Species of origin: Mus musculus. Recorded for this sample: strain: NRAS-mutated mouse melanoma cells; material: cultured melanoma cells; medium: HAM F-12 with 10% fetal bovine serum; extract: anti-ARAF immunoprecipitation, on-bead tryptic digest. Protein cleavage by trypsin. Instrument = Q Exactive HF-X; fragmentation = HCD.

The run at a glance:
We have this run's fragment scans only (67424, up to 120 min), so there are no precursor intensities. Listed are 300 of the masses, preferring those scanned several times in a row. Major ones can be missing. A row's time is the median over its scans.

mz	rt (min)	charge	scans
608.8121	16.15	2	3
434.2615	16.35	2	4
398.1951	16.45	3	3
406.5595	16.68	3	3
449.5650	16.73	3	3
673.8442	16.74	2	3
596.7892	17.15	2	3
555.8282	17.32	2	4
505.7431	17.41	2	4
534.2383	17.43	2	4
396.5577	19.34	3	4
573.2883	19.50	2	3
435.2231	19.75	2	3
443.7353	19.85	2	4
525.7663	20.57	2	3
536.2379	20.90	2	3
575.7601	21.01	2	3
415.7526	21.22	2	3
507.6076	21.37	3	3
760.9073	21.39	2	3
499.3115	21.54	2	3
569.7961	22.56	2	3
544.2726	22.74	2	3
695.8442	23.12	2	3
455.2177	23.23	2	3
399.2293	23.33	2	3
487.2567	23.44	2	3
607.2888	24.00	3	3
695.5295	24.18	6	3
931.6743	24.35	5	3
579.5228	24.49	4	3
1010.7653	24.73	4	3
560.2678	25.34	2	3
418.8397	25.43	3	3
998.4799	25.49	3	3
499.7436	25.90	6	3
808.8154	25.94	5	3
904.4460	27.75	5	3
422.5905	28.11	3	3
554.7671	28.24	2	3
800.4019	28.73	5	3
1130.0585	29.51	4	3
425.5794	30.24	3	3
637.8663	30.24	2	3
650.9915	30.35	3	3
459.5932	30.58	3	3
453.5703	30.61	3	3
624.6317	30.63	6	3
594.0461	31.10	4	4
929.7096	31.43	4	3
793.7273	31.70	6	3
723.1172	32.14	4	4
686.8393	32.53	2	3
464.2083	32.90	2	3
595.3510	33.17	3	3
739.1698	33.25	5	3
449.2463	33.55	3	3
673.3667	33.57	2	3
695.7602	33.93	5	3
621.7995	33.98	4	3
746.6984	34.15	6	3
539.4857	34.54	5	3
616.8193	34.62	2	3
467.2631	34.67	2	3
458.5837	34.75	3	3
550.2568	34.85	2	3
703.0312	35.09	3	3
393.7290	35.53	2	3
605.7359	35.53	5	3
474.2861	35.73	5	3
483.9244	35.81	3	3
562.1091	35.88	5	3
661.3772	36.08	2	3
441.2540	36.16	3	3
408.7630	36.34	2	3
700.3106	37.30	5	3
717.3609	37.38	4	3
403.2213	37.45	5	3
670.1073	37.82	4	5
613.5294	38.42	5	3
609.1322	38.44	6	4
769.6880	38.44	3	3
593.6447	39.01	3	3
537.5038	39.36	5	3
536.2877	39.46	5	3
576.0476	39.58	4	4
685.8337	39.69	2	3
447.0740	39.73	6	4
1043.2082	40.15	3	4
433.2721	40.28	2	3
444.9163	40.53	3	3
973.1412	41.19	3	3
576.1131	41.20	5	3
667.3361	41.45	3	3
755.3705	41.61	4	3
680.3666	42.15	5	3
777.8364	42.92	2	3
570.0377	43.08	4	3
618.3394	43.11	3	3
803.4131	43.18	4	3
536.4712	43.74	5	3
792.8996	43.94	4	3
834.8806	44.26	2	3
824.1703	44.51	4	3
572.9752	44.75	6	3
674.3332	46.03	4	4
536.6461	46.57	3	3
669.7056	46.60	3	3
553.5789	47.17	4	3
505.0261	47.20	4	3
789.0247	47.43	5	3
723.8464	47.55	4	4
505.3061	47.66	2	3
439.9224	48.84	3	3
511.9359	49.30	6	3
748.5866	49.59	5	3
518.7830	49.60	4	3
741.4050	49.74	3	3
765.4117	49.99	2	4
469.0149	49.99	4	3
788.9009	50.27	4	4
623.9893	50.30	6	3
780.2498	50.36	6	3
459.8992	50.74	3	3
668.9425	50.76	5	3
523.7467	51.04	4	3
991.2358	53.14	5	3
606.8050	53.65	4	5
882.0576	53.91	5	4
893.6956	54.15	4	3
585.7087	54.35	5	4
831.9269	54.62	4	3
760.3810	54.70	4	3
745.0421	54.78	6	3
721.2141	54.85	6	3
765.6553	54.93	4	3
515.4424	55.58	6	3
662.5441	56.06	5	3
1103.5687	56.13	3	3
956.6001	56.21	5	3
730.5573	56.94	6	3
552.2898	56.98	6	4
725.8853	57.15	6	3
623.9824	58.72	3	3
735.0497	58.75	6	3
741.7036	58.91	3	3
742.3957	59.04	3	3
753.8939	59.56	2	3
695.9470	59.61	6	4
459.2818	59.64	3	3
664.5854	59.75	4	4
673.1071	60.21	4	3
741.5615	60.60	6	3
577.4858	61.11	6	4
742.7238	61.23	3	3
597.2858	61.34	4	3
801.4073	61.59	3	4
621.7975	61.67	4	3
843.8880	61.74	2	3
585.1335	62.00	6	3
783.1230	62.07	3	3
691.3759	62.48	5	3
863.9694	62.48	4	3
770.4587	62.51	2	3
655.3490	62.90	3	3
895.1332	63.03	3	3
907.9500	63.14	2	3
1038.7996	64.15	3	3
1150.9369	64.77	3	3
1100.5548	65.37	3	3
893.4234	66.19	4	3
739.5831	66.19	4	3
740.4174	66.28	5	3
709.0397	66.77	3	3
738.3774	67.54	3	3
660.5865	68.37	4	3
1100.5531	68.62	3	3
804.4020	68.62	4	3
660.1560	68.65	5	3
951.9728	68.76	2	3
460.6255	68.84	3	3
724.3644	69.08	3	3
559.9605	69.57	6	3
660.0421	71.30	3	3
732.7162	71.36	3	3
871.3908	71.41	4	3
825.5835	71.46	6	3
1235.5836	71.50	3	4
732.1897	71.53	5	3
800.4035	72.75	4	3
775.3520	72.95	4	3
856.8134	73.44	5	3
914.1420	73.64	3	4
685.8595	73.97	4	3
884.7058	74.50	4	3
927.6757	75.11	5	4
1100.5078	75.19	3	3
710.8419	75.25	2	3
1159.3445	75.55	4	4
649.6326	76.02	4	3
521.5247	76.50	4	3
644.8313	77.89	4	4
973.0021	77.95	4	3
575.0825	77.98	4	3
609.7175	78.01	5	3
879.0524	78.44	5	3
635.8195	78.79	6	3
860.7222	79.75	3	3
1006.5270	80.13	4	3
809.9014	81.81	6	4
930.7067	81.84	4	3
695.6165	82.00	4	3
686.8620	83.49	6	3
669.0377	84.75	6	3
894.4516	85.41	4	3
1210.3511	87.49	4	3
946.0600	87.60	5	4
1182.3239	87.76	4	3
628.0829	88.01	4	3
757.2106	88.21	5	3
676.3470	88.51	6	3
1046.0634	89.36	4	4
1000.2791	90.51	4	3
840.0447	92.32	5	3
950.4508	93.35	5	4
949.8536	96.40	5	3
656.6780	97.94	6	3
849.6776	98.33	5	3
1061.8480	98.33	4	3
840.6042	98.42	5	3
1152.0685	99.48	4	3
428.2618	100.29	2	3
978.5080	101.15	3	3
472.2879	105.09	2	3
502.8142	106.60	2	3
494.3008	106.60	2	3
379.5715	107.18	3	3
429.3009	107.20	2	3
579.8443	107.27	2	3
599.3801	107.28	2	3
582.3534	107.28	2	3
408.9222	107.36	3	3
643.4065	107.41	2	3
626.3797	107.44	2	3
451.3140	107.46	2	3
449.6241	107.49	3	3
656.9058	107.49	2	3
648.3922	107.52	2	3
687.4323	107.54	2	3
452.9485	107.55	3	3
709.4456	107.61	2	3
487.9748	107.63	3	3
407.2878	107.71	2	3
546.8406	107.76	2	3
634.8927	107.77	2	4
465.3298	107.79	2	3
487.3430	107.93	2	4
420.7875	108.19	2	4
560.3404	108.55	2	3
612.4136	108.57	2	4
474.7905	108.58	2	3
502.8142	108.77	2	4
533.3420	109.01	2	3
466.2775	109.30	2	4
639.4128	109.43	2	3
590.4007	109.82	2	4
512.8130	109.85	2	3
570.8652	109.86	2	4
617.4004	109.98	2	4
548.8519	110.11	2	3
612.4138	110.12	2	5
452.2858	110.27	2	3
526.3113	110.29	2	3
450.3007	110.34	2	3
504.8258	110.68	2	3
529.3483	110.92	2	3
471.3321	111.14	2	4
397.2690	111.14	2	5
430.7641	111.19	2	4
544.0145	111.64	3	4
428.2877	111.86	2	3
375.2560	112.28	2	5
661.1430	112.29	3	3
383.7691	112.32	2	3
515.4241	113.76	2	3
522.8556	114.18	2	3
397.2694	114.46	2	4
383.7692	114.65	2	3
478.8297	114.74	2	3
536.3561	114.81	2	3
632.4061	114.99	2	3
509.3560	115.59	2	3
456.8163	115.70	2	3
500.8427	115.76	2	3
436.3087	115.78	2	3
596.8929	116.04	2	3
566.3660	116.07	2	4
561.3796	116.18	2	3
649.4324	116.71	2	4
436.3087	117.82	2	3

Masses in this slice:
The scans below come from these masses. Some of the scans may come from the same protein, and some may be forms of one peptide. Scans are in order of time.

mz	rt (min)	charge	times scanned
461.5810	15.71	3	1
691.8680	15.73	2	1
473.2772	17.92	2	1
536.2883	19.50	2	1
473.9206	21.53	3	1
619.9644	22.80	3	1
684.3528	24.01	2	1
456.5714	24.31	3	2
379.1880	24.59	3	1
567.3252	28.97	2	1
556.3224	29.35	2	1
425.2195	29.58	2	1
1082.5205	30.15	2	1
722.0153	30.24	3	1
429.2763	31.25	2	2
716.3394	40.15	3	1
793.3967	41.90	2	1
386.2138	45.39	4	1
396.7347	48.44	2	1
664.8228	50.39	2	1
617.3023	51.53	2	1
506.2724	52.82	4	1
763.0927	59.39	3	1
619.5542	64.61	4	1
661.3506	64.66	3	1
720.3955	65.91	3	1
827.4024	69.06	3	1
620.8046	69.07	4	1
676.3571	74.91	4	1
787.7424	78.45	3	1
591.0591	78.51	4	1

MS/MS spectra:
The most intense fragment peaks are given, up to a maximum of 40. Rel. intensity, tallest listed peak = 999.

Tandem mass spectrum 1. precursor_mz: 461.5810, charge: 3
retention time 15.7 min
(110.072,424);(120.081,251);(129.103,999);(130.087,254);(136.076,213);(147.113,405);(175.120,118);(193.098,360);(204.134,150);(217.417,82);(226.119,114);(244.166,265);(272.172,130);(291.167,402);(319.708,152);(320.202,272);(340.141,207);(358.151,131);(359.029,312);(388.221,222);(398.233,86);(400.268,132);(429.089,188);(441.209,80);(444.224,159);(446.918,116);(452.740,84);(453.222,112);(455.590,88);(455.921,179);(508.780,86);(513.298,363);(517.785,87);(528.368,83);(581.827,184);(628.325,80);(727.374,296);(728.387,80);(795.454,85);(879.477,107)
Proposed peptide: GYHHRTEINKK (80%); else GYHHRTELNKK (10%)
The sequence fits with Ile and with Leu.
Assigned peaks, assuming the first: y1+ at 147.11, y8++ at 513.30, y9++ at 581.83, y9+++ at 388.22, b3+ at 358.15, b7++ at 441.21, y1-H2O+ at 129.10, y1-NH3+ at 130.09, b3-H2O+ at 340.14, a2+ at 193.10, imm H at 110.07, imm Y at 136.08

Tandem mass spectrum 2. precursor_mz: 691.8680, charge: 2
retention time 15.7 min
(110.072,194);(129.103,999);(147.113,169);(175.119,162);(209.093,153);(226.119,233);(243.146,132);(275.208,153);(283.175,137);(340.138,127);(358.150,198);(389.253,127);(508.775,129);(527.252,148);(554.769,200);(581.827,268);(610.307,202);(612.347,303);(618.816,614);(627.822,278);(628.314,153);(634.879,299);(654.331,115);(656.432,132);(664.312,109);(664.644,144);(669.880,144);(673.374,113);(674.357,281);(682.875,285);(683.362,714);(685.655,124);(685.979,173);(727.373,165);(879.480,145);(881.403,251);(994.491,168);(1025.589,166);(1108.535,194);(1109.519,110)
Proposed peptide: GYHHRTEINKK (85%); else GYHHRTELNKK (10%)
The sequence fits with Ile and with Leu.
Assigned peaks, assuming the first: y1+ at 147.11, y2+ at 275.21, y3+ at 389.25, y8+ at 1025.59, y9++ at 581.83, b3+ at 358.15, b7+ at 881.40, b8+ at 994.49, b9+ at 1108.54, b9++ at 554.77, b10++ at 618.82, y1-H2O+ at 129.10, b3-H2O+ at 340.14, b10-NH3++ at 610.31, precursor-NH3++ at 683.36, int(NK) at 243.15, imm H at 110.07

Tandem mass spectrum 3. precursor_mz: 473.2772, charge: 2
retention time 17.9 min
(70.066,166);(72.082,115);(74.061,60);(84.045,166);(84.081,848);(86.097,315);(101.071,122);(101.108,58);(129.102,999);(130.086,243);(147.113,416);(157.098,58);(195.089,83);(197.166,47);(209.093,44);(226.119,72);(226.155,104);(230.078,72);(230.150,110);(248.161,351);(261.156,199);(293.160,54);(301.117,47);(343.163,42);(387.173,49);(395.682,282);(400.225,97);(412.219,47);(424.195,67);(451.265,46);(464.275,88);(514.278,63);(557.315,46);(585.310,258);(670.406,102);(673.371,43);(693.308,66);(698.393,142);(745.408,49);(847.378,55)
Proposed peptide: TRAANAITK (99%)
Assigned peaks: y1+ at 147.11, y2+ at 248.16, b4+ at 400.23, b5+ at 514.28, b6+ at 585.31, b6++ at 293.16, b7+ at 698.39, y1-H2O+ at 129.10, y1-NH3+ at 130.09, y2-H2O+ at 230.15, a1+ at 74.06, a6+ at 557.32, precursor-H2O++ at 464.28, imm K-NH3 at 84.08, imm L/I at 86.10, imm K at 101.11

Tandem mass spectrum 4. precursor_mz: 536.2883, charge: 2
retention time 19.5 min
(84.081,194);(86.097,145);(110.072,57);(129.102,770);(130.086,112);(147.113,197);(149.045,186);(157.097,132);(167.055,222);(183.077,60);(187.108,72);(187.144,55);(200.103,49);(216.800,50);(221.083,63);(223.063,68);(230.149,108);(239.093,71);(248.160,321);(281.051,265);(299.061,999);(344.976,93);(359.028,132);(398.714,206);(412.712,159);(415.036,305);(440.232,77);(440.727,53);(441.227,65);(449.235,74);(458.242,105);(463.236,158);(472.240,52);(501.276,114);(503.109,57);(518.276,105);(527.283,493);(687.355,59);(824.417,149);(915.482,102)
Proposed peptide: GVTSRWHTK (99%)
Assigned peaks: y1+ at 147.11, y2+ at 248.16, y7+ at 915.48, y7++ at 458.24, b2+ at 157.10, b5+ at 501.28, b6+ at 687.36, b7+ at 824.42, b7++ at 412.71, b8++ at 463.24, y1-NH3+ at 130.09, y6-H2O++ at 398.71, y7-H2O++ at 449.24, a2+ at 129.10, a3+ at 230.15, precursor-H2O++ at 527.28, imm K-NH3 at 84.08, imm H at 110.07

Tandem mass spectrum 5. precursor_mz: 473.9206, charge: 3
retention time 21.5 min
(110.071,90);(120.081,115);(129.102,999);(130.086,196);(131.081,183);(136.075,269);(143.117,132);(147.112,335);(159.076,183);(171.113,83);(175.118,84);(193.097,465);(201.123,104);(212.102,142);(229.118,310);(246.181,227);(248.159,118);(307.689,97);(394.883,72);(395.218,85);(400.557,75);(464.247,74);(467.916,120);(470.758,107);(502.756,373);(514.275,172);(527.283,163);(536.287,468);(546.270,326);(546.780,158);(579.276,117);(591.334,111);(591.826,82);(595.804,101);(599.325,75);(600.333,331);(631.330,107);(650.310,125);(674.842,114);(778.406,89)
Proposed peptide: GYKGVTSRWHTK (90%)
Assigned peaks: y1+ at 147.11, y2+ at 248.16, y9++ at 536.29, y10++ at 600.33, y10+++ at 400.56, y1-H2O+ at 129.10, y1-NH3+ at 130.09, y9-H2O++ at 527.28, y10-H2O++ at 591.33, y10-NH3++ at 591.83, a2+ at 193.10, precursor-H2O+++ at 467.92, imm H at 110.07, imm Y at 136.08

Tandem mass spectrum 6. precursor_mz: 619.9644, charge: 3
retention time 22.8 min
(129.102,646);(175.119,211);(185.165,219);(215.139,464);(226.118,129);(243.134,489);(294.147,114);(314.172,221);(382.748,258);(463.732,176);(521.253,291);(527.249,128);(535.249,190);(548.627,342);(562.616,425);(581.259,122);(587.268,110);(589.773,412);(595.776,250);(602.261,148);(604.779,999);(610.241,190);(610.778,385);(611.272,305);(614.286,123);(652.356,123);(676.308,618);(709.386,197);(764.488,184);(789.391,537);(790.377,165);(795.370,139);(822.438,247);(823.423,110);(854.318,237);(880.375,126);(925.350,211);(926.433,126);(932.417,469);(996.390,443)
Proposed peptide: GDTRGPPNHHLGPMSER (90%)
Assigned peaks: y1+ at 175.12, y6+ at 676.31, y7+ at 789.39, y8+ at 926.43, y8++ at 463.73, y15+++ at 562.62, b8+ at 795.37, b9+ at 932.42, b10++ at 535.25, y5-NH3+ at 602.26, precursor-NH3+++ at 614.29

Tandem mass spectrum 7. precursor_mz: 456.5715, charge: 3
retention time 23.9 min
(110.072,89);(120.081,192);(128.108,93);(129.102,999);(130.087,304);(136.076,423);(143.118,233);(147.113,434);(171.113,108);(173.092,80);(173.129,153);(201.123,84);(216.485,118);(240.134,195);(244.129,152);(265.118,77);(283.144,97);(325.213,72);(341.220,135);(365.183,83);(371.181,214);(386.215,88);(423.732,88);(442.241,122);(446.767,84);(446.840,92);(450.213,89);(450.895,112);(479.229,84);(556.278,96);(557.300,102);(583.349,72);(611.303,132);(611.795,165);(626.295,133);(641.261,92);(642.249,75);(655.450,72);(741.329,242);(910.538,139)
Proposed peptide: KQLEKDFNSMK (99%)
Assigned peaks: y1+ at 147.11, y3+ at 365.18, y4+ at 479.23, y5+ at 626.30, y6+ at 741.33, y9++ at 556.28, b10++ at 611.30, y1-H2O+ at 129.10, y1-NH3+ at 130.09, y10-NH3++ at 611.80, b2-NH3+ at 240.13, b2-H2O++ at 120.08, precursor-NH3+++ at 450.90

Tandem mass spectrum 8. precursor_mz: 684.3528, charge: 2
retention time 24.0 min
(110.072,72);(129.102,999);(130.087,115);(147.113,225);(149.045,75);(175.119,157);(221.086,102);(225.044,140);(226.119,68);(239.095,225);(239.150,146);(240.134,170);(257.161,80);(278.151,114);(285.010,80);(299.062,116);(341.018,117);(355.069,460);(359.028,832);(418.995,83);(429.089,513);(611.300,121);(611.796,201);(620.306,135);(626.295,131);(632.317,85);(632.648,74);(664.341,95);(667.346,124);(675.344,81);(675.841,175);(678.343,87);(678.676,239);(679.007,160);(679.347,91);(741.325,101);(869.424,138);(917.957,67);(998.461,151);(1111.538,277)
Same neutral mass as scan 7, in a different charge state and at about the same time. The peaks in common include scan 7's b10++, y1+, y5+ and y6+.
Proposed peptide: KQLEKDFNSMK (99%)
Assigned peaks: y1+ at 147.11, y2+ at 278.15, y5+ at 626.30, y6+ at 741.33, y7+ at 869.42, y8+ at 998.46, y9+ at 1111.54, y10++ at 620.31, b2+ at 257.16, b10++ at 611.30, y1-H2O+ at 129.10, y1-NH3+ at 130.09, y10-NH3++ at 611.80, b2-H2O+ at 239.15, b2-NH3+ at 240.13, precursor-H2O++ at 675.34, precursor-NH3++ at 675.84

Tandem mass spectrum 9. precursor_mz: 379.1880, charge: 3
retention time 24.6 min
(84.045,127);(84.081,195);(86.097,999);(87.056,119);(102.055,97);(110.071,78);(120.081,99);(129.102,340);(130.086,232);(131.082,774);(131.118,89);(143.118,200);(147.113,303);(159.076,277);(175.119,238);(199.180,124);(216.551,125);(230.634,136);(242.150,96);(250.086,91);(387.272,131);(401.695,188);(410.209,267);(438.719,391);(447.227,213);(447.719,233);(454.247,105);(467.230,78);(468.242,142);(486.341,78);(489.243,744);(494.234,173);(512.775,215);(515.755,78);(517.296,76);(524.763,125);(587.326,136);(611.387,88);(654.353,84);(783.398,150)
Proposed peptide: SATGPFDRER (99%)
Assigned peaks: y1+ at 175.12, y3++ at 230.63, y6++ at 410.21, y7++ at 438.72, y8++ at 489.24, y9++ at 524.76, b2+ at 159.08, y6-NH3++ at 401.70, y9-H2O++ at 515.76, a2+ at 131.08, imm E-H2O at 84.05, imm E at 102.06, imm F at 120.08

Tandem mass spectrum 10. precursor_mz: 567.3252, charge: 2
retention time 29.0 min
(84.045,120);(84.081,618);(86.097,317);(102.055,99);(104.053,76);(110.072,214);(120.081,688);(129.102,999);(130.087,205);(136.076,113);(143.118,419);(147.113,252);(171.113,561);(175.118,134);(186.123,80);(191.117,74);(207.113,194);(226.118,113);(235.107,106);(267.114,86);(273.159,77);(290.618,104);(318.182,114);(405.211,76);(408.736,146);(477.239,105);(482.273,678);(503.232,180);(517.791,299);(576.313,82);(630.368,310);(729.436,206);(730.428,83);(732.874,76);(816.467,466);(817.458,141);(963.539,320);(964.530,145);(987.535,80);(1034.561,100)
Proposed peptide: VAFSVARAGQK (99%)
Assigned peaks: y1+ at 147.11, y6+ at 630.37, y7+ at 729.44, y8+ at 816.47, y8++ at 408.74, y9+ at 963.54, y9++ at 482.27, y10+ at 1034.56, y10++ at 517.79, b2+ at 171.11, b3+ at 318.18, b4+ at 405.21, b10+ at 987.54, y1-H2O+ at 129.10, y1-NH3+ at 130.09, a2+ at 143.12, int(FS-CO) at 207.11, int(FS) at 235.11, imm Q-NH3 at 84.05, imm K-NH3 at 84.08, imm F at 120.08

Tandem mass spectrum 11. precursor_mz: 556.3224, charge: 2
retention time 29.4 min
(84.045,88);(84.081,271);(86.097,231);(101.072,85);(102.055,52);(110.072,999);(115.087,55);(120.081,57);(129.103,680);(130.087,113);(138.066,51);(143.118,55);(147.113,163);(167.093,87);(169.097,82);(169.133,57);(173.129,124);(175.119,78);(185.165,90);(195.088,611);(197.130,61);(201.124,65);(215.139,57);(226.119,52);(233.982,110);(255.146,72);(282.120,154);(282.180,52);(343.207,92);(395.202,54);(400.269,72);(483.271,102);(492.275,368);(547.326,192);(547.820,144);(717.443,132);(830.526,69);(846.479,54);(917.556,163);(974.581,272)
Proposed peptide: HGSLGFLPRK (99%)
Assigned peaks: y1+ at 147.11, y3+ at 400.27, y6+ at 717.44, y7+ at 830.53, y8+ at 917.56, y9+ at 974.58, b2+ at 195.09, b3+ at 282.12, b4+ at 395.20, b9++ at 483.27, y1-H2O+ at 129.10, y1-NH3+ at 130.09, a2+ at 167.09, int(SL-CO) at 173.13, int(SL) at 201.12, imm K-NH3 at 84.08, imm L/I at 86.10, imm H at 110.07, imm F at 120.08

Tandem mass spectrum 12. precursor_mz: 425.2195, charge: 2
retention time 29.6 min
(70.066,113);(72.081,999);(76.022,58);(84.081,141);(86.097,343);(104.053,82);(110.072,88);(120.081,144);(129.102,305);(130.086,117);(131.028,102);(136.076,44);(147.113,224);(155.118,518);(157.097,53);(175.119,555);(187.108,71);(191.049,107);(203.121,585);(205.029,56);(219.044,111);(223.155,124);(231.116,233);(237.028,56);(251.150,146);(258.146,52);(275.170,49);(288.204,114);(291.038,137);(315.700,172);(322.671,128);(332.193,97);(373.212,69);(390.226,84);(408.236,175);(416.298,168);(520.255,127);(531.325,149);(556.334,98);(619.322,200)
Proposed peptide: VMVECLR (50%)
Assigned peaks: y1+ at 175.12, y2+ at 288.20, y4+ at 520.26, y5+ at 619.32, b2+ at 231.12, a2+ at 203.12, imm V at 72.08, imm L/I at 86.10, imm M at 104.05

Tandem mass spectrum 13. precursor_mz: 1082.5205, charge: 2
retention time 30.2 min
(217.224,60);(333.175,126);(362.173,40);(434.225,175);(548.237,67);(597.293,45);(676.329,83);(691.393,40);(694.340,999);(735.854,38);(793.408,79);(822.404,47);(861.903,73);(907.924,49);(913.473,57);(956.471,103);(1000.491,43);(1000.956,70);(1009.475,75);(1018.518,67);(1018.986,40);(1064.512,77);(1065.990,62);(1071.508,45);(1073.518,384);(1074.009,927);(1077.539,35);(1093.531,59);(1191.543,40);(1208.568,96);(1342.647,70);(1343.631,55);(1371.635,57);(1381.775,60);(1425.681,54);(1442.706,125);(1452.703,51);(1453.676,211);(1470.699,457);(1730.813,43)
Proposed peptide: QALEHKDRDDYVPYTGEK (99%)
Assigned peaks: y3+ at 333.18, y4+ at 434.23, y5+ at 597.29, y6+ at 694.34, y7+ at 793.41, y8+ at 956.47, y9+ at 1071.51, y11+ at 1342.65, y14++ at 861.90, b7+ at 822.40, b9+ at 1093.53, b10+ at 1208.57, b11+ at 1371.64, b12+ at 1470.70, b12++ at 735.85, b14+ at 1730.81, b17++ at 1009.48, y6-H2O+ at 676.33, b10-NH3+ at 1191.54, b12-H2O+ at 1452.70, b12-NH3+ at 1453.68, b15-NH3++ at 907.92, b17-NH3++ at 1000.96, a11+ at 1343.63, a12+ at 1442.71, precursor-H2O++ at 1073.52, precursor-NH3++ at 1074.01, int(PYT) at 362.17, int(PYTGE) at 548.24

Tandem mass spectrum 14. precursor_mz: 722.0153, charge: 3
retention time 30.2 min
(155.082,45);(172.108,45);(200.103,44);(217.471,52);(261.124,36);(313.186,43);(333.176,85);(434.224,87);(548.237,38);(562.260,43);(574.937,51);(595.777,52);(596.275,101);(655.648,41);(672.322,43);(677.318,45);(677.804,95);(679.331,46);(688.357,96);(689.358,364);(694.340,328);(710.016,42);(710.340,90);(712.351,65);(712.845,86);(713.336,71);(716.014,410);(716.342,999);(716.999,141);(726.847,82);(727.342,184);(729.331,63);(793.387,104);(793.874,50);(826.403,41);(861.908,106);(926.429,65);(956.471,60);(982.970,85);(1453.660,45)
The same neutral mass as scan 13, at another charge and at about the same time. Shared peaks include scan 13's y3+, y4+, y6+, y8+ and y14++.
Proposed peptide: QALEHKDRDDYVPYTGEK (99%)
Assigned peaks: y3+ at 333.18, y4+ at 434.22, y6+ at 694.34, y8+ at 956.47, y12++ at 729.33, y14++ at 861.91, y15++ at 926.43, y16++ at 982.97, y16+++ at 655.65, y17+++ at 679.33, b2+ at 200.10, b3+ at 313.19, y6-NH3+ at 677.32, b5-NH3+ at 562.26, b10-H2O++ at 595.78, b10-NH3++ at 596.28, b11-NH3++ at 677.80, b12-NH3+ at 1453.66, b12-H2O++ at 726.85, b12-NH3++ at 727.34, a2+ at 172.11, precursor-H2O+++ at 716.01, precursor-NH3+++ at 716.34, int(PY) at 261.12, int(PYTGE) at 548.24

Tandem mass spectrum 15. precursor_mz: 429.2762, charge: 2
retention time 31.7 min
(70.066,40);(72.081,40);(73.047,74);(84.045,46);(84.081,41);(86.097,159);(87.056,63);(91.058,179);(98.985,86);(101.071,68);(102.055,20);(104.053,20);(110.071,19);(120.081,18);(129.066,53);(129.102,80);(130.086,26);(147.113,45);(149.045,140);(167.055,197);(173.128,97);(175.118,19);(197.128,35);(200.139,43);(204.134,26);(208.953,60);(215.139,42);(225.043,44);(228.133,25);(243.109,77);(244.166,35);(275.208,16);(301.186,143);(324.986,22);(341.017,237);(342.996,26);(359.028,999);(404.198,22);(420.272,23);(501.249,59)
Proposed peptide: ELLNLKK (85%)
Assigned peaks: y1+ at 147.11, y2+ at 275.21, y1-H2O+ at 129.10, y1-NH3+ at 130.09, a1+ at 102.06, a2+ at 215.14, precursor-H2O++ at 420.27, imm E-H2O at 84.05, imm K-NH3 at 84.08, imm L/I at 86.10, imm N at 87.06
Another precursor seems to contribute: GANLPCPGK/2 at m/z 428.72, with b2+ at 129.07, y2+ at 204.13, b3+ at 243.11, y3+ at 301.19, y4+ at 404.20, y5+ at 501.25

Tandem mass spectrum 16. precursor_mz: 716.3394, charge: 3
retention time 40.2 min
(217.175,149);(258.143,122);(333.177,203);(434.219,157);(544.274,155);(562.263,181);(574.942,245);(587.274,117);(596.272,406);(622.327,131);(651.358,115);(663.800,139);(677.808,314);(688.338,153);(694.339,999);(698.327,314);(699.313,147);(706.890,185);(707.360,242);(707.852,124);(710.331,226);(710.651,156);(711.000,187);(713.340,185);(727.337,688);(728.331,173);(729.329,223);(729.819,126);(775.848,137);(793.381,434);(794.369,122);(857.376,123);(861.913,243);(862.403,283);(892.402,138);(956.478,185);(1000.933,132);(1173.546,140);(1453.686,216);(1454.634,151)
Against scan 14, the neutral mass is about 17.03 Da lighter. Shared peaks include that scan's y3+, y4+, y6+, y8+, y12++ and y14++.
Proposed peptide: (pyro)-QALEHKDRDDYVPYTGEK (90%)
Assigned peaks: y3+ at 333.18, y4+ at 434.22, y6+ at 694.34, y8+ at 956.48, y12++ at 729.33, y13++ at 793.38, y14++ at 861.91, b5+ at 562.26, b10++ at 596.27, b11++ at 677.81, b12+ at 1453.69, b12++ at 727.34, y2-H2O+ at 258.14, b10-H2O+ at 1173.55, b10-H2O++ at 587.27, precursor-H2O+++ at 710.33, precursor-NH3+++ at 710.65

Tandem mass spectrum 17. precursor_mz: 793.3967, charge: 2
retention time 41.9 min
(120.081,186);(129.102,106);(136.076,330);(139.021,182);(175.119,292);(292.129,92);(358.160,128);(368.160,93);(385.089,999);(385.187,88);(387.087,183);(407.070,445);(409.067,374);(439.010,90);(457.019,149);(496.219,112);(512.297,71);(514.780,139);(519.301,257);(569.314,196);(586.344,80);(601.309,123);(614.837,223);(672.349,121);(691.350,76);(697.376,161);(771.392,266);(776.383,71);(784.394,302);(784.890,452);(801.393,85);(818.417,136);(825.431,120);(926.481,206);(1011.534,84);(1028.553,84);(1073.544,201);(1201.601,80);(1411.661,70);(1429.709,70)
Proposed peptide: FGYQFTQQGPRTR (90%)
Assigned peaks: y1+ at 175.12, y5+ at 586.34, y11++ at 691.35, b3+ at 368.16, b4+ at 496.22, b12+ at 1411.66, y4-NH3+ at 512.30, y5-NH3+ at 569.31, y6-NH3+ at 697.38, y7-NH3+ at 825.43, y8-NH3+ at 926.48, y9-NH3+ at 1073.54, y10-NH3+ at 1201.60, y10-NH3++ at 601.31, precursor-H2O++ at 784.39, precursor-NH3++ at 784.89, int(YQ) at 292.13, imm F at 120.08, imm Y at 136.08

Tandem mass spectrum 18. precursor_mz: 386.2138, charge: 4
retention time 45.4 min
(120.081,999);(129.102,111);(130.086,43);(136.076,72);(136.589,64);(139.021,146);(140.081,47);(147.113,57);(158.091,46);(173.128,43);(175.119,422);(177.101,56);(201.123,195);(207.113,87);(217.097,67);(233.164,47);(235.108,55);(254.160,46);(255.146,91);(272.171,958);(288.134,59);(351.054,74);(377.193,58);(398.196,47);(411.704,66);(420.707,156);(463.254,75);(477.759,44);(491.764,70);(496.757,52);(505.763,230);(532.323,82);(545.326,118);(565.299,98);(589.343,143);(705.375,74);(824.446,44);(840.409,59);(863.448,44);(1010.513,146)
Proposed peptide: FSAPRHGSLGFLPR (99%)
Assigned peaks: y1+ at 175.12, y2+ at 272.17, y2++ at 136.59, y4+ at 532.32, y5+ at 589.34, b2+ at 235.11, b7++ at 377.19, b8+ at 840.41, b8++ at 420.71, b10+ at 1010.51, b10++ at 505.76, y1-NH3+ at 158.09, y2-H2O+ at 254.16, y2-NH3+ at 255.15, b2-H2O+ at 217.10, b3-H2O+ at 288.13, b8-H2O++ at 411.70, b10-H2O++ at 496.76, a2+ at 207.11, int(SL-CO) at 173.13, int(SL) at 201.12, imm F at 120.08

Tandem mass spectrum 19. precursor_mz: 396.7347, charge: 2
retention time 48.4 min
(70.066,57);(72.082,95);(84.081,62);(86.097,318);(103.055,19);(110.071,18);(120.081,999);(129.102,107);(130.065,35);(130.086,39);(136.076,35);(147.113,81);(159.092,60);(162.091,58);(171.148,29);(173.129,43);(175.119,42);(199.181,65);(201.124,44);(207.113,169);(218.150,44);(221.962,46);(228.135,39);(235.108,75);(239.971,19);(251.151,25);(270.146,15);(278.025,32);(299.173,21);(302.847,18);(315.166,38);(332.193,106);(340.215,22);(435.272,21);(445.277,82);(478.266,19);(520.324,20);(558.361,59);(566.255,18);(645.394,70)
Proposed peptide: FSILNAK (99%)
Assigned peaks: y1+ at 147.11, y2+ at 218.15, y3+ at 332.19, y4+ at 445.28, y5+ at 558.36, y6+ at 645.39, b2+ at 235.11, y1-H2O+ at 129.10, y1-NH3+ at 130.09, y2-NH3+ at 201.12, y3-NH3+ at 315.17, a2+ at 207.11, int(LN) at 228.14, int(LNA) at 299.17, imm K-NH3 at 84.08, imm L/I at 86.10, imm F at 120.08

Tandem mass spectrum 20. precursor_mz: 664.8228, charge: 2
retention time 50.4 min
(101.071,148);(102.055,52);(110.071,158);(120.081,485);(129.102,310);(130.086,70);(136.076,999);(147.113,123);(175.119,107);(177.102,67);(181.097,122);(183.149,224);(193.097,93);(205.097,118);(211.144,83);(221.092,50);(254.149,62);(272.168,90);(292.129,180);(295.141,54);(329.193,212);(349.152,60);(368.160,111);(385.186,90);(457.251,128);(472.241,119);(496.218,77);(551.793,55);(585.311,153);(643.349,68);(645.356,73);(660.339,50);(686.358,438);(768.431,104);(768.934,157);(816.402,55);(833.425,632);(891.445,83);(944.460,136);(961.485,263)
Against scan 17, the neutral mass is about 257.15 Da lighter. Shared peaks include that scan's b3+, b4+ and y1+. Shifted by that mass: that scan's y5+ to 329.19 (y3+ here).
Proposed peptide: FGYQFTQQGPR (99%)
Assigned peaks: y1+ at 175.12, y2+ at 272.17, y3+ at 329.19, y4+ at 457.25, y5+ at 585.31, y6+ at 686.36, y7+ at 833.43, y8+ at 961.49, b2+ at 205.10, b3+ at 368.16, b4+ at 496.22, y7-NH3+ at 816.40, y8-NH3+ at 944.46, y8-H2O++ at 472.24, a2+ at 177.10, int(GY-CO) at 193.10, int(GY) at 221.09, int(YQ) at 292.13, int(GYQ) at 349.15, imm Q at 101.07, imm F at 120.08, imm Y at 136.08

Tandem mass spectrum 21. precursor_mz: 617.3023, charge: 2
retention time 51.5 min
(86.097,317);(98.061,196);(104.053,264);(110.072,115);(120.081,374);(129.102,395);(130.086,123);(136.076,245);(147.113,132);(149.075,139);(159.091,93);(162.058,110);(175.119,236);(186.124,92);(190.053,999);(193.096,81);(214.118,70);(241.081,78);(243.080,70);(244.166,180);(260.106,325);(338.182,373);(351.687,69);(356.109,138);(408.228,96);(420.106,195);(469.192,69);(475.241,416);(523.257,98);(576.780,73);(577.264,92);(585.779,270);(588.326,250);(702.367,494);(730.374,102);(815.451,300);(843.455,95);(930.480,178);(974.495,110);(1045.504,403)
Proposed peptide: MQMINGSDLPK (99%)
Assigned peaks: y1+ at 147.11, y2+ at 244.17, y7+ at 730.37, y8+ at 843.46, y9+ at 974.50, b2+ at 260.11, y1-H2O+ at 129.10, y1-NH3+ at 130.09, b2-NH3+ at 243.08, imm L/I at 86.10, imm M at 104.05

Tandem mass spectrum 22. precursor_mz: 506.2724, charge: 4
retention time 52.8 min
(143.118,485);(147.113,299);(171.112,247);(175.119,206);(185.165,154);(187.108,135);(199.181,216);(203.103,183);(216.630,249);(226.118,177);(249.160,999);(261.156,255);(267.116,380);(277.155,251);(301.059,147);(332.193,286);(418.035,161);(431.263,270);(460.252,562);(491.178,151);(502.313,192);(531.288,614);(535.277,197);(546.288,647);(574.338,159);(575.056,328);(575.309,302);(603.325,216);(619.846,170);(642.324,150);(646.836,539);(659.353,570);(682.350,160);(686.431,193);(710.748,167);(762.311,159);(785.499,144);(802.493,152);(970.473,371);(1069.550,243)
Proposed peptide: KAYVRLAPDYDALDVANK (90%)
Assigned peaks: y1+ at 147.11, y2+ at 261.16, y3+ at 332.19, y4+ at 431.26, y5+ at 546.29, b7+ at 802.49, b11++ at 646.84, b12++ at 682.35, int(PDYD) at 491.18

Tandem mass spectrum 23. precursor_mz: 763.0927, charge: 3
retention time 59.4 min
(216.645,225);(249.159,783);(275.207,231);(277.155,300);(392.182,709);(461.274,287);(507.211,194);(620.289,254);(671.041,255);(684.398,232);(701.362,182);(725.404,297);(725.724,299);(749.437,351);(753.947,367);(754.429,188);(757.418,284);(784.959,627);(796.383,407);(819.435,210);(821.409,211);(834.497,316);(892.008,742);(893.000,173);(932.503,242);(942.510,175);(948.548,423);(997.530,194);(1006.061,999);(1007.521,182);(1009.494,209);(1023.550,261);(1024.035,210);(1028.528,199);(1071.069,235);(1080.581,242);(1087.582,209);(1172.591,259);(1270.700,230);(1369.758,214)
Proposed peptide: LYDIDVAKVNTLIRPDGEKK (99%)
Assigned peaks: y2+ at 275.21, y4+ at 461.27, y11+ at 1270.70, y12+ at 1369.76, y13++ at 749.44, y14++ at 784.96, y15++ at 834.50, y16++ at 892.01, y17++ at 948.55, y18++ at 1006.06, y18+++ at 671.04, y19++ at 1087.58, b2+ at 277.16, b3+ at 392.18, b5+ at 620.29, b17++ at 942.51, b19++ at 1071.07, y18-NH3++ at 997.53, b6-H2O+ at 701.36, a2+ at 249.16, precursor-NH3+++ at 757.42, int(YDID) at 507.21

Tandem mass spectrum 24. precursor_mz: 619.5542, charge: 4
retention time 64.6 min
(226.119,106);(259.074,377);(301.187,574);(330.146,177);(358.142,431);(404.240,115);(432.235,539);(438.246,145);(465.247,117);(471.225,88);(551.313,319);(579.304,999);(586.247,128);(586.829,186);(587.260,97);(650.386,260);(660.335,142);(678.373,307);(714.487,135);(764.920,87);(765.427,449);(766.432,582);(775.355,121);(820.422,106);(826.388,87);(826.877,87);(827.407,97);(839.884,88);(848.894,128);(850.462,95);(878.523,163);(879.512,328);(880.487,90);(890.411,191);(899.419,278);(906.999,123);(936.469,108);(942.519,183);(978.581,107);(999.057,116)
Proposed peptide: RGFAFVTFDDHDTVDKIVVQK + a calcium ion in place of two protons (+37.947 Da) (site open) (40%)
Assigned peaks: y6+ at 714.49, y11++ at 660.34, y13++ at 775.36, y14++ at 848.89, y15++ at 899.42, b4+ at 432.24, b5+ at 579.30, b6+ at 678.37, y14-H2O++ at 839.88, y15-H2O++ at 890.41, a4+ at 404.24, int(FAFV) at 465.25

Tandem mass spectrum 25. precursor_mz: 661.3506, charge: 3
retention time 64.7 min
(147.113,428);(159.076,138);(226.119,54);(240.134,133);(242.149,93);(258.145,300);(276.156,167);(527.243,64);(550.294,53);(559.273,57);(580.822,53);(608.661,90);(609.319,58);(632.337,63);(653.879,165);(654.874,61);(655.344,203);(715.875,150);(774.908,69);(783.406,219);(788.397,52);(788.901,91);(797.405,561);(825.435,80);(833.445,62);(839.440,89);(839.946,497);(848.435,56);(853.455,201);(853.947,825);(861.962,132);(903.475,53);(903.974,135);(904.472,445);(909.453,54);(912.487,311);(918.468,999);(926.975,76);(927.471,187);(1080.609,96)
Relative to scan 9, the neutral mass is about 846.49 Da heavier. The peaks in common include that scan's b2+. Moved by the same mass, divided by the ion's charge: that scan's y3++ to 653.88 (y10++ here), y6++ to 833.45 (y13++ here), y7++ to 861.96 (y14++ here), y8++ to 912.49 (y15++ here).
Proposed peptide: SATGPFDRERLLSYLEK (99%)
Assigned peaks: y1+ at 147.11, y2+ at 276.16, y10++ at 653.88, y13++ at 833.45, y14++ at 861.96, y15++ at 912.49, y15+++ at 608.66, y16+++ at 632.34, b2+ at 159.08, b10++ at 559.27, b13++ at 715.88, b14++ at 797.41, b15++ at 853.95, b16++ at 918.47, y2-H2O+ at 258.15, y14-NH3++ at 853.46, y15-H2O++ at 903.48, y15-NH3++ at 903.97, b14-H2O++ at 788.40, precursor-H2O+++ at 655.34, b14-H2O++ iso1 at 788.90

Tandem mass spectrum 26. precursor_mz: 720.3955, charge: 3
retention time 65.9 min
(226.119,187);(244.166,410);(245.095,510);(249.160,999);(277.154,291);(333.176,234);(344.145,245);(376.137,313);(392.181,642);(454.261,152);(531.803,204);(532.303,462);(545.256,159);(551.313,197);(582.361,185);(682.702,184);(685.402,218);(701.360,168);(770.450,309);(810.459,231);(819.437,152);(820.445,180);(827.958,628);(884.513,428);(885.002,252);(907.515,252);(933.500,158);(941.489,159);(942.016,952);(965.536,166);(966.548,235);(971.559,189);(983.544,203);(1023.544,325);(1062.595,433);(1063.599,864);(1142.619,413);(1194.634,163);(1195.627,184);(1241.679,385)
Relative to scan 23, the neutral mass is about 128.09 Da lighter. The peaks in common include that scan's b2+ and b3+. Moved by the same mass, divided by the ion's charge: scan 23's y4+ to 333.18 (y3+ here), y11+ to 1142.62 (y10+ here), y12+ to 1241.68 (y11+ here), y13++ to 685.40 (y12++ here), y15++ to 770.45 (y14++ here).
Proposed peptide: LYDIDVAKVNTLIRPDGEK (99%)
Assigned peaks: y3+ at 333.18, y5+ at 545.26, y6+ at 701.36, y10+ at 1142.62, y11+ at 1241.68, y12++ at 685.40, y14++ at 770.45, y15++ at 827.96, y16++ at 884.51, y17++ at 942.02, y18++ at 1023.54, y18+++ at 682.70, b2+ at 277.15, b3+ at 392.18, y15-NH3++ at 819.44, b17-H2O++ at 933.50, a2+ at 249.16, int(DID) at 344.15

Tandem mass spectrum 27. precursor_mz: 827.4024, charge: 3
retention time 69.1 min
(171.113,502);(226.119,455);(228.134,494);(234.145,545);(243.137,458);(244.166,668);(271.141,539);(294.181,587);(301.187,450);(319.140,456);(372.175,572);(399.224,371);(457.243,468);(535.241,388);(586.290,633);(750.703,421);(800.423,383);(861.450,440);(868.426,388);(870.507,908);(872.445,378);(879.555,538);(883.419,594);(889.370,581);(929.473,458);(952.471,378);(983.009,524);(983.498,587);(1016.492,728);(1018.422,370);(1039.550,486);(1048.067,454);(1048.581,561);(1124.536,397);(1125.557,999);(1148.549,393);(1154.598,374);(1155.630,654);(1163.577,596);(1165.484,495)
Proposed peptide: AILAARSPVFSAMFEHEMEESK (90%)
Assigned peaks: y2+ at 234.15, y7+ at 889.37, y8+ at 1018.42, y9+ at 1165.48, y20++ at 1148.55, b9+ at 879.56, b17++ at 929.47

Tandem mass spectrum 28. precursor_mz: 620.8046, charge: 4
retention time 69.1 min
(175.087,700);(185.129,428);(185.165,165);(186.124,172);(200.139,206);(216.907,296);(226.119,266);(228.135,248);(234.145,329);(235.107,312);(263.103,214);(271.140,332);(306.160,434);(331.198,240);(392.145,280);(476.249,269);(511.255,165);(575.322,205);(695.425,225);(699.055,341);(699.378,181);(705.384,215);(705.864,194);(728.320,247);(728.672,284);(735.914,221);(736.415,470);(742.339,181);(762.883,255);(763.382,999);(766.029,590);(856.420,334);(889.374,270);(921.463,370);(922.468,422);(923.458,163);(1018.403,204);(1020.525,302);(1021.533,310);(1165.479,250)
The same neutral mass as scan 27, at another charge and at about the same time. The peaks in common include scan 27's y2+, y7+, y8+ and y9+.
Proposed peptide: AILAARSPVFSAMFEHEMEESK (90%)
Assigned peaks: y2+ at 234.15, y7+ at 889.37, y8+ at 1018.40, y9+ at 1165.48, y20+++ at 766.03, b2+ at 185.13

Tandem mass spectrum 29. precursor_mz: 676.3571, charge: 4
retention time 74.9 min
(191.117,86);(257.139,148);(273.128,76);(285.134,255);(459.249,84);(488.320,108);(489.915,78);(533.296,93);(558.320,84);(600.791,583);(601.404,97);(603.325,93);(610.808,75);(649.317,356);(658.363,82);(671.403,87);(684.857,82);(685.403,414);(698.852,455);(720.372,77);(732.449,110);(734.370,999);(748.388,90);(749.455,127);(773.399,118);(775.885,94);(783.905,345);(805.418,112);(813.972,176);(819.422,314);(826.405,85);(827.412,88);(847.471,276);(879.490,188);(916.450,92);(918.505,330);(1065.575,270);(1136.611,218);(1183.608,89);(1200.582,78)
Proposed peptide: HFSLAATRSNDPVAVAFADMLKVNK (99%)
Assigned peaks: y4+ at 488.32, y5+ at 601.40, y6+ at 732.45, y7+ at 847.47, y8+ at 918.51, y9+ at 1065.58, y9++ at 533.30, y10+ at 1136.61, b2+ at 285.13, b11+ at 1200.58, b11++ at 600.79, b12++ at 649.32, b13++ at 698.85, b14++ at 734.37, b14+++ at 489.92, b15++ at 783.91, b16++ at 819.42, a2+ at 257.14

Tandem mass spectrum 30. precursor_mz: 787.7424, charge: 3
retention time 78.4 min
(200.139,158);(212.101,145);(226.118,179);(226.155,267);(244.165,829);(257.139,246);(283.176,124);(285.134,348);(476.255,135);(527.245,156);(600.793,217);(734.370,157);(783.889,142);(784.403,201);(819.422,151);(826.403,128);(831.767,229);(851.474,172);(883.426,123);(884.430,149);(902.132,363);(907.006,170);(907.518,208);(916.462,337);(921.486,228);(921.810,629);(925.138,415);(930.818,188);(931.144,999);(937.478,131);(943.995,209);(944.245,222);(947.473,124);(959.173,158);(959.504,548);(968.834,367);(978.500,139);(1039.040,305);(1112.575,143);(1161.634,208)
Compared with scan 29, this peptide measures about 341.19 Da lighter. Shared peaks include scan 29's b2+, b11++, b14++ and b16++.
Proposed peptide: HFSLAATRSNDPVAVAFADMLK (90%)
Assigned peaks: y11+ at 1161.63, y20++ at 1039.04, y21++ at 1112.58, b2+ at 285.13, b11++ at 600.79, b14++ at 734.37, b16++ at 819.42, a2+ at 257.14

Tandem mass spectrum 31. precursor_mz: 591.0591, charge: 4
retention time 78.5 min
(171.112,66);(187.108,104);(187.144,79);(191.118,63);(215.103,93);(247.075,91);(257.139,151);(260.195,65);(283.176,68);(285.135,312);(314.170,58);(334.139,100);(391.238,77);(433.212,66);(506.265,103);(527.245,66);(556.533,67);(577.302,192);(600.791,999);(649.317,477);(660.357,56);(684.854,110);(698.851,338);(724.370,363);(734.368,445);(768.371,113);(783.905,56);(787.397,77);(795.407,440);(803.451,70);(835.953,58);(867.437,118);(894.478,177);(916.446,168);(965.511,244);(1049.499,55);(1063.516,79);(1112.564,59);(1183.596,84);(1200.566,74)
The same neutral mass as scan 30, in a different charge state and at about the same time. Recurring here: scan 30's b2+, b11++, b14++ and y21++.
Proposed peptide: HFSLAATRSNDPVAVAFADMLK (90%)
Assigned peaks: y2+ at 260.20, y3+ at 391.24, y4+ at 506.27, y5+ at 577.30, y6+ at 724.37, y7+ at 795.41, y8+ at 894.48, y9+ at 965.51, y21++ at 1112.56, b2+ at 285.14, b6++ at 314.17, b11+ at 1200.57, b11++ at 600.79, b12++ at 649.32, b12+++ at 433.21, b13++ at 698.85, b14++ at 734.37, b15++ at 783.91, a2+ at 257.14, int(VA) at 171.11, int(DM) at 247.08, int(FAD) at 334.14

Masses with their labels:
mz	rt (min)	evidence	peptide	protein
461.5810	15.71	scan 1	GYHHRTEINKK (I or L uncertain)	Rpl3 (or a close relative)
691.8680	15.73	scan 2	GYHHRTEINKK	Rpl3 (or a close relative)
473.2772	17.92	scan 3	TRAANAITK	Tmod3
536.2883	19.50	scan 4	GVTSRWHTK	Rpl3 (or a close relative)
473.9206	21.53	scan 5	GYKGVTSRWHTK	Rpl3
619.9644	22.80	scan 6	GDTRGPPNHHLGPMSER	Wdr33
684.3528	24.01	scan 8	KQLEKDFNSMK	Rpl3
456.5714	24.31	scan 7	KQLEKDFNSMK	Rpl3
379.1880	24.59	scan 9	SATGPFDRER	Tmod3
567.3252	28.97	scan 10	VAFSVARAGQK	Rpl3
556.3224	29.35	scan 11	HGSLGFLPRK	Rpl3
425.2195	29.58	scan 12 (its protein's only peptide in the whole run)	VMVECLR (uncertain)	Ces4a, if the peptide is right (rests on one peptide)
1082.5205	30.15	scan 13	QALEHKDRDDYVPYTGEK	Tmod3
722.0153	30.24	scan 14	QALEHKDRDDYVPYTGEK	Tmod3
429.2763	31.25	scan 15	ELLNLKK	Ltv1
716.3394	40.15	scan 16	(pyro)-QALEHKDRDDYVPYTGEK	Tmod3
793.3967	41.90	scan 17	FGYQFTQQGPRTR	Tmod3
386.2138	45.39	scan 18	FSAPRHGSLGFLPR	Rpl3
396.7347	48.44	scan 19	FSILNAK	Spop (or a close relative)
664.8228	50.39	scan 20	FGYQFTQQGPR	Tmod3
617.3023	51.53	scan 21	MQMINGSDLPK	Ltv1
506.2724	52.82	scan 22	KAYVRLAPDYDALDVANK	Rpl23a
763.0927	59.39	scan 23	LYDIDVAKVNTLIRPDGEKK	Rpl23a
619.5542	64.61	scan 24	RGFAFVTFDDHDTVDKIVVQK, carrying a calcium ion in place of two protons (+37.947 Da) at an undetermined site (only a guess)	Hnrnpa3, if the peptide is right
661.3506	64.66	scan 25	SATGPFDRERLLSYLEK	Tmod3
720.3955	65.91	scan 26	LYDIDVAKVNTLIRPDGEK	Rpl23a
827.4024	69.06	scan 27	AILAARSPVFSAMFEHEMEESK	Spop
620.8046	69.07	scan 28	AILAARSPVFSAMFEHEMEESK	Spop
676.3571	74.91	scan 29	HFSLAATRSNDPVAVAFADMLKVNK	Tmod3
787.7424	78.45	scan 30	HFSLAATRSNDPVAVAFADMLK	Tmod3
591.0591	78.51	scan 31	HFSLAATRSNDPVAVAFADMLK	Tmod3

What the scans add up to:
- Scans 1, 2, 4, 5, 7, 8, 10, 11 and 18: 7 peptides of Large ribosomal subunit protein uL3 (Rpl3, P27659). These scans cover residues 6-20, 144-154, 227-238 and 262-283 of its 403 residues. 2 of the peptides could also come from a close relative.
- Scans 3, 9, 13, 14, 16, 17, 20, 25, 29, 30 and 31: 8 peptides of Tropomodulin-3 (Tmod3, Q9JHJ0). These scans cover residues 59-93, 231-255 and 318-337 of its 352 residues.
- Scans 15 and 21: 2 peptides of Protein LTV1 homolog (Ltv1, Q6NSQ7). These scans cover residues 397-407 and 457-463 of its 470 residues.
- Scans 19, 27 and 28: 2 peptides of Speckle-type POZ protein (Spop, Q6ZWS8). These scans cover residues 104-110 and 216-237 of its 374 residues. 1 of the peptides could also come from a close relative.
- Scans 22, 23 and 26: 3 peptides of Large ribosomal subunit protein uL23 (Rpl23a, P62751). These scans cover residues 116-152 of its 156 residues.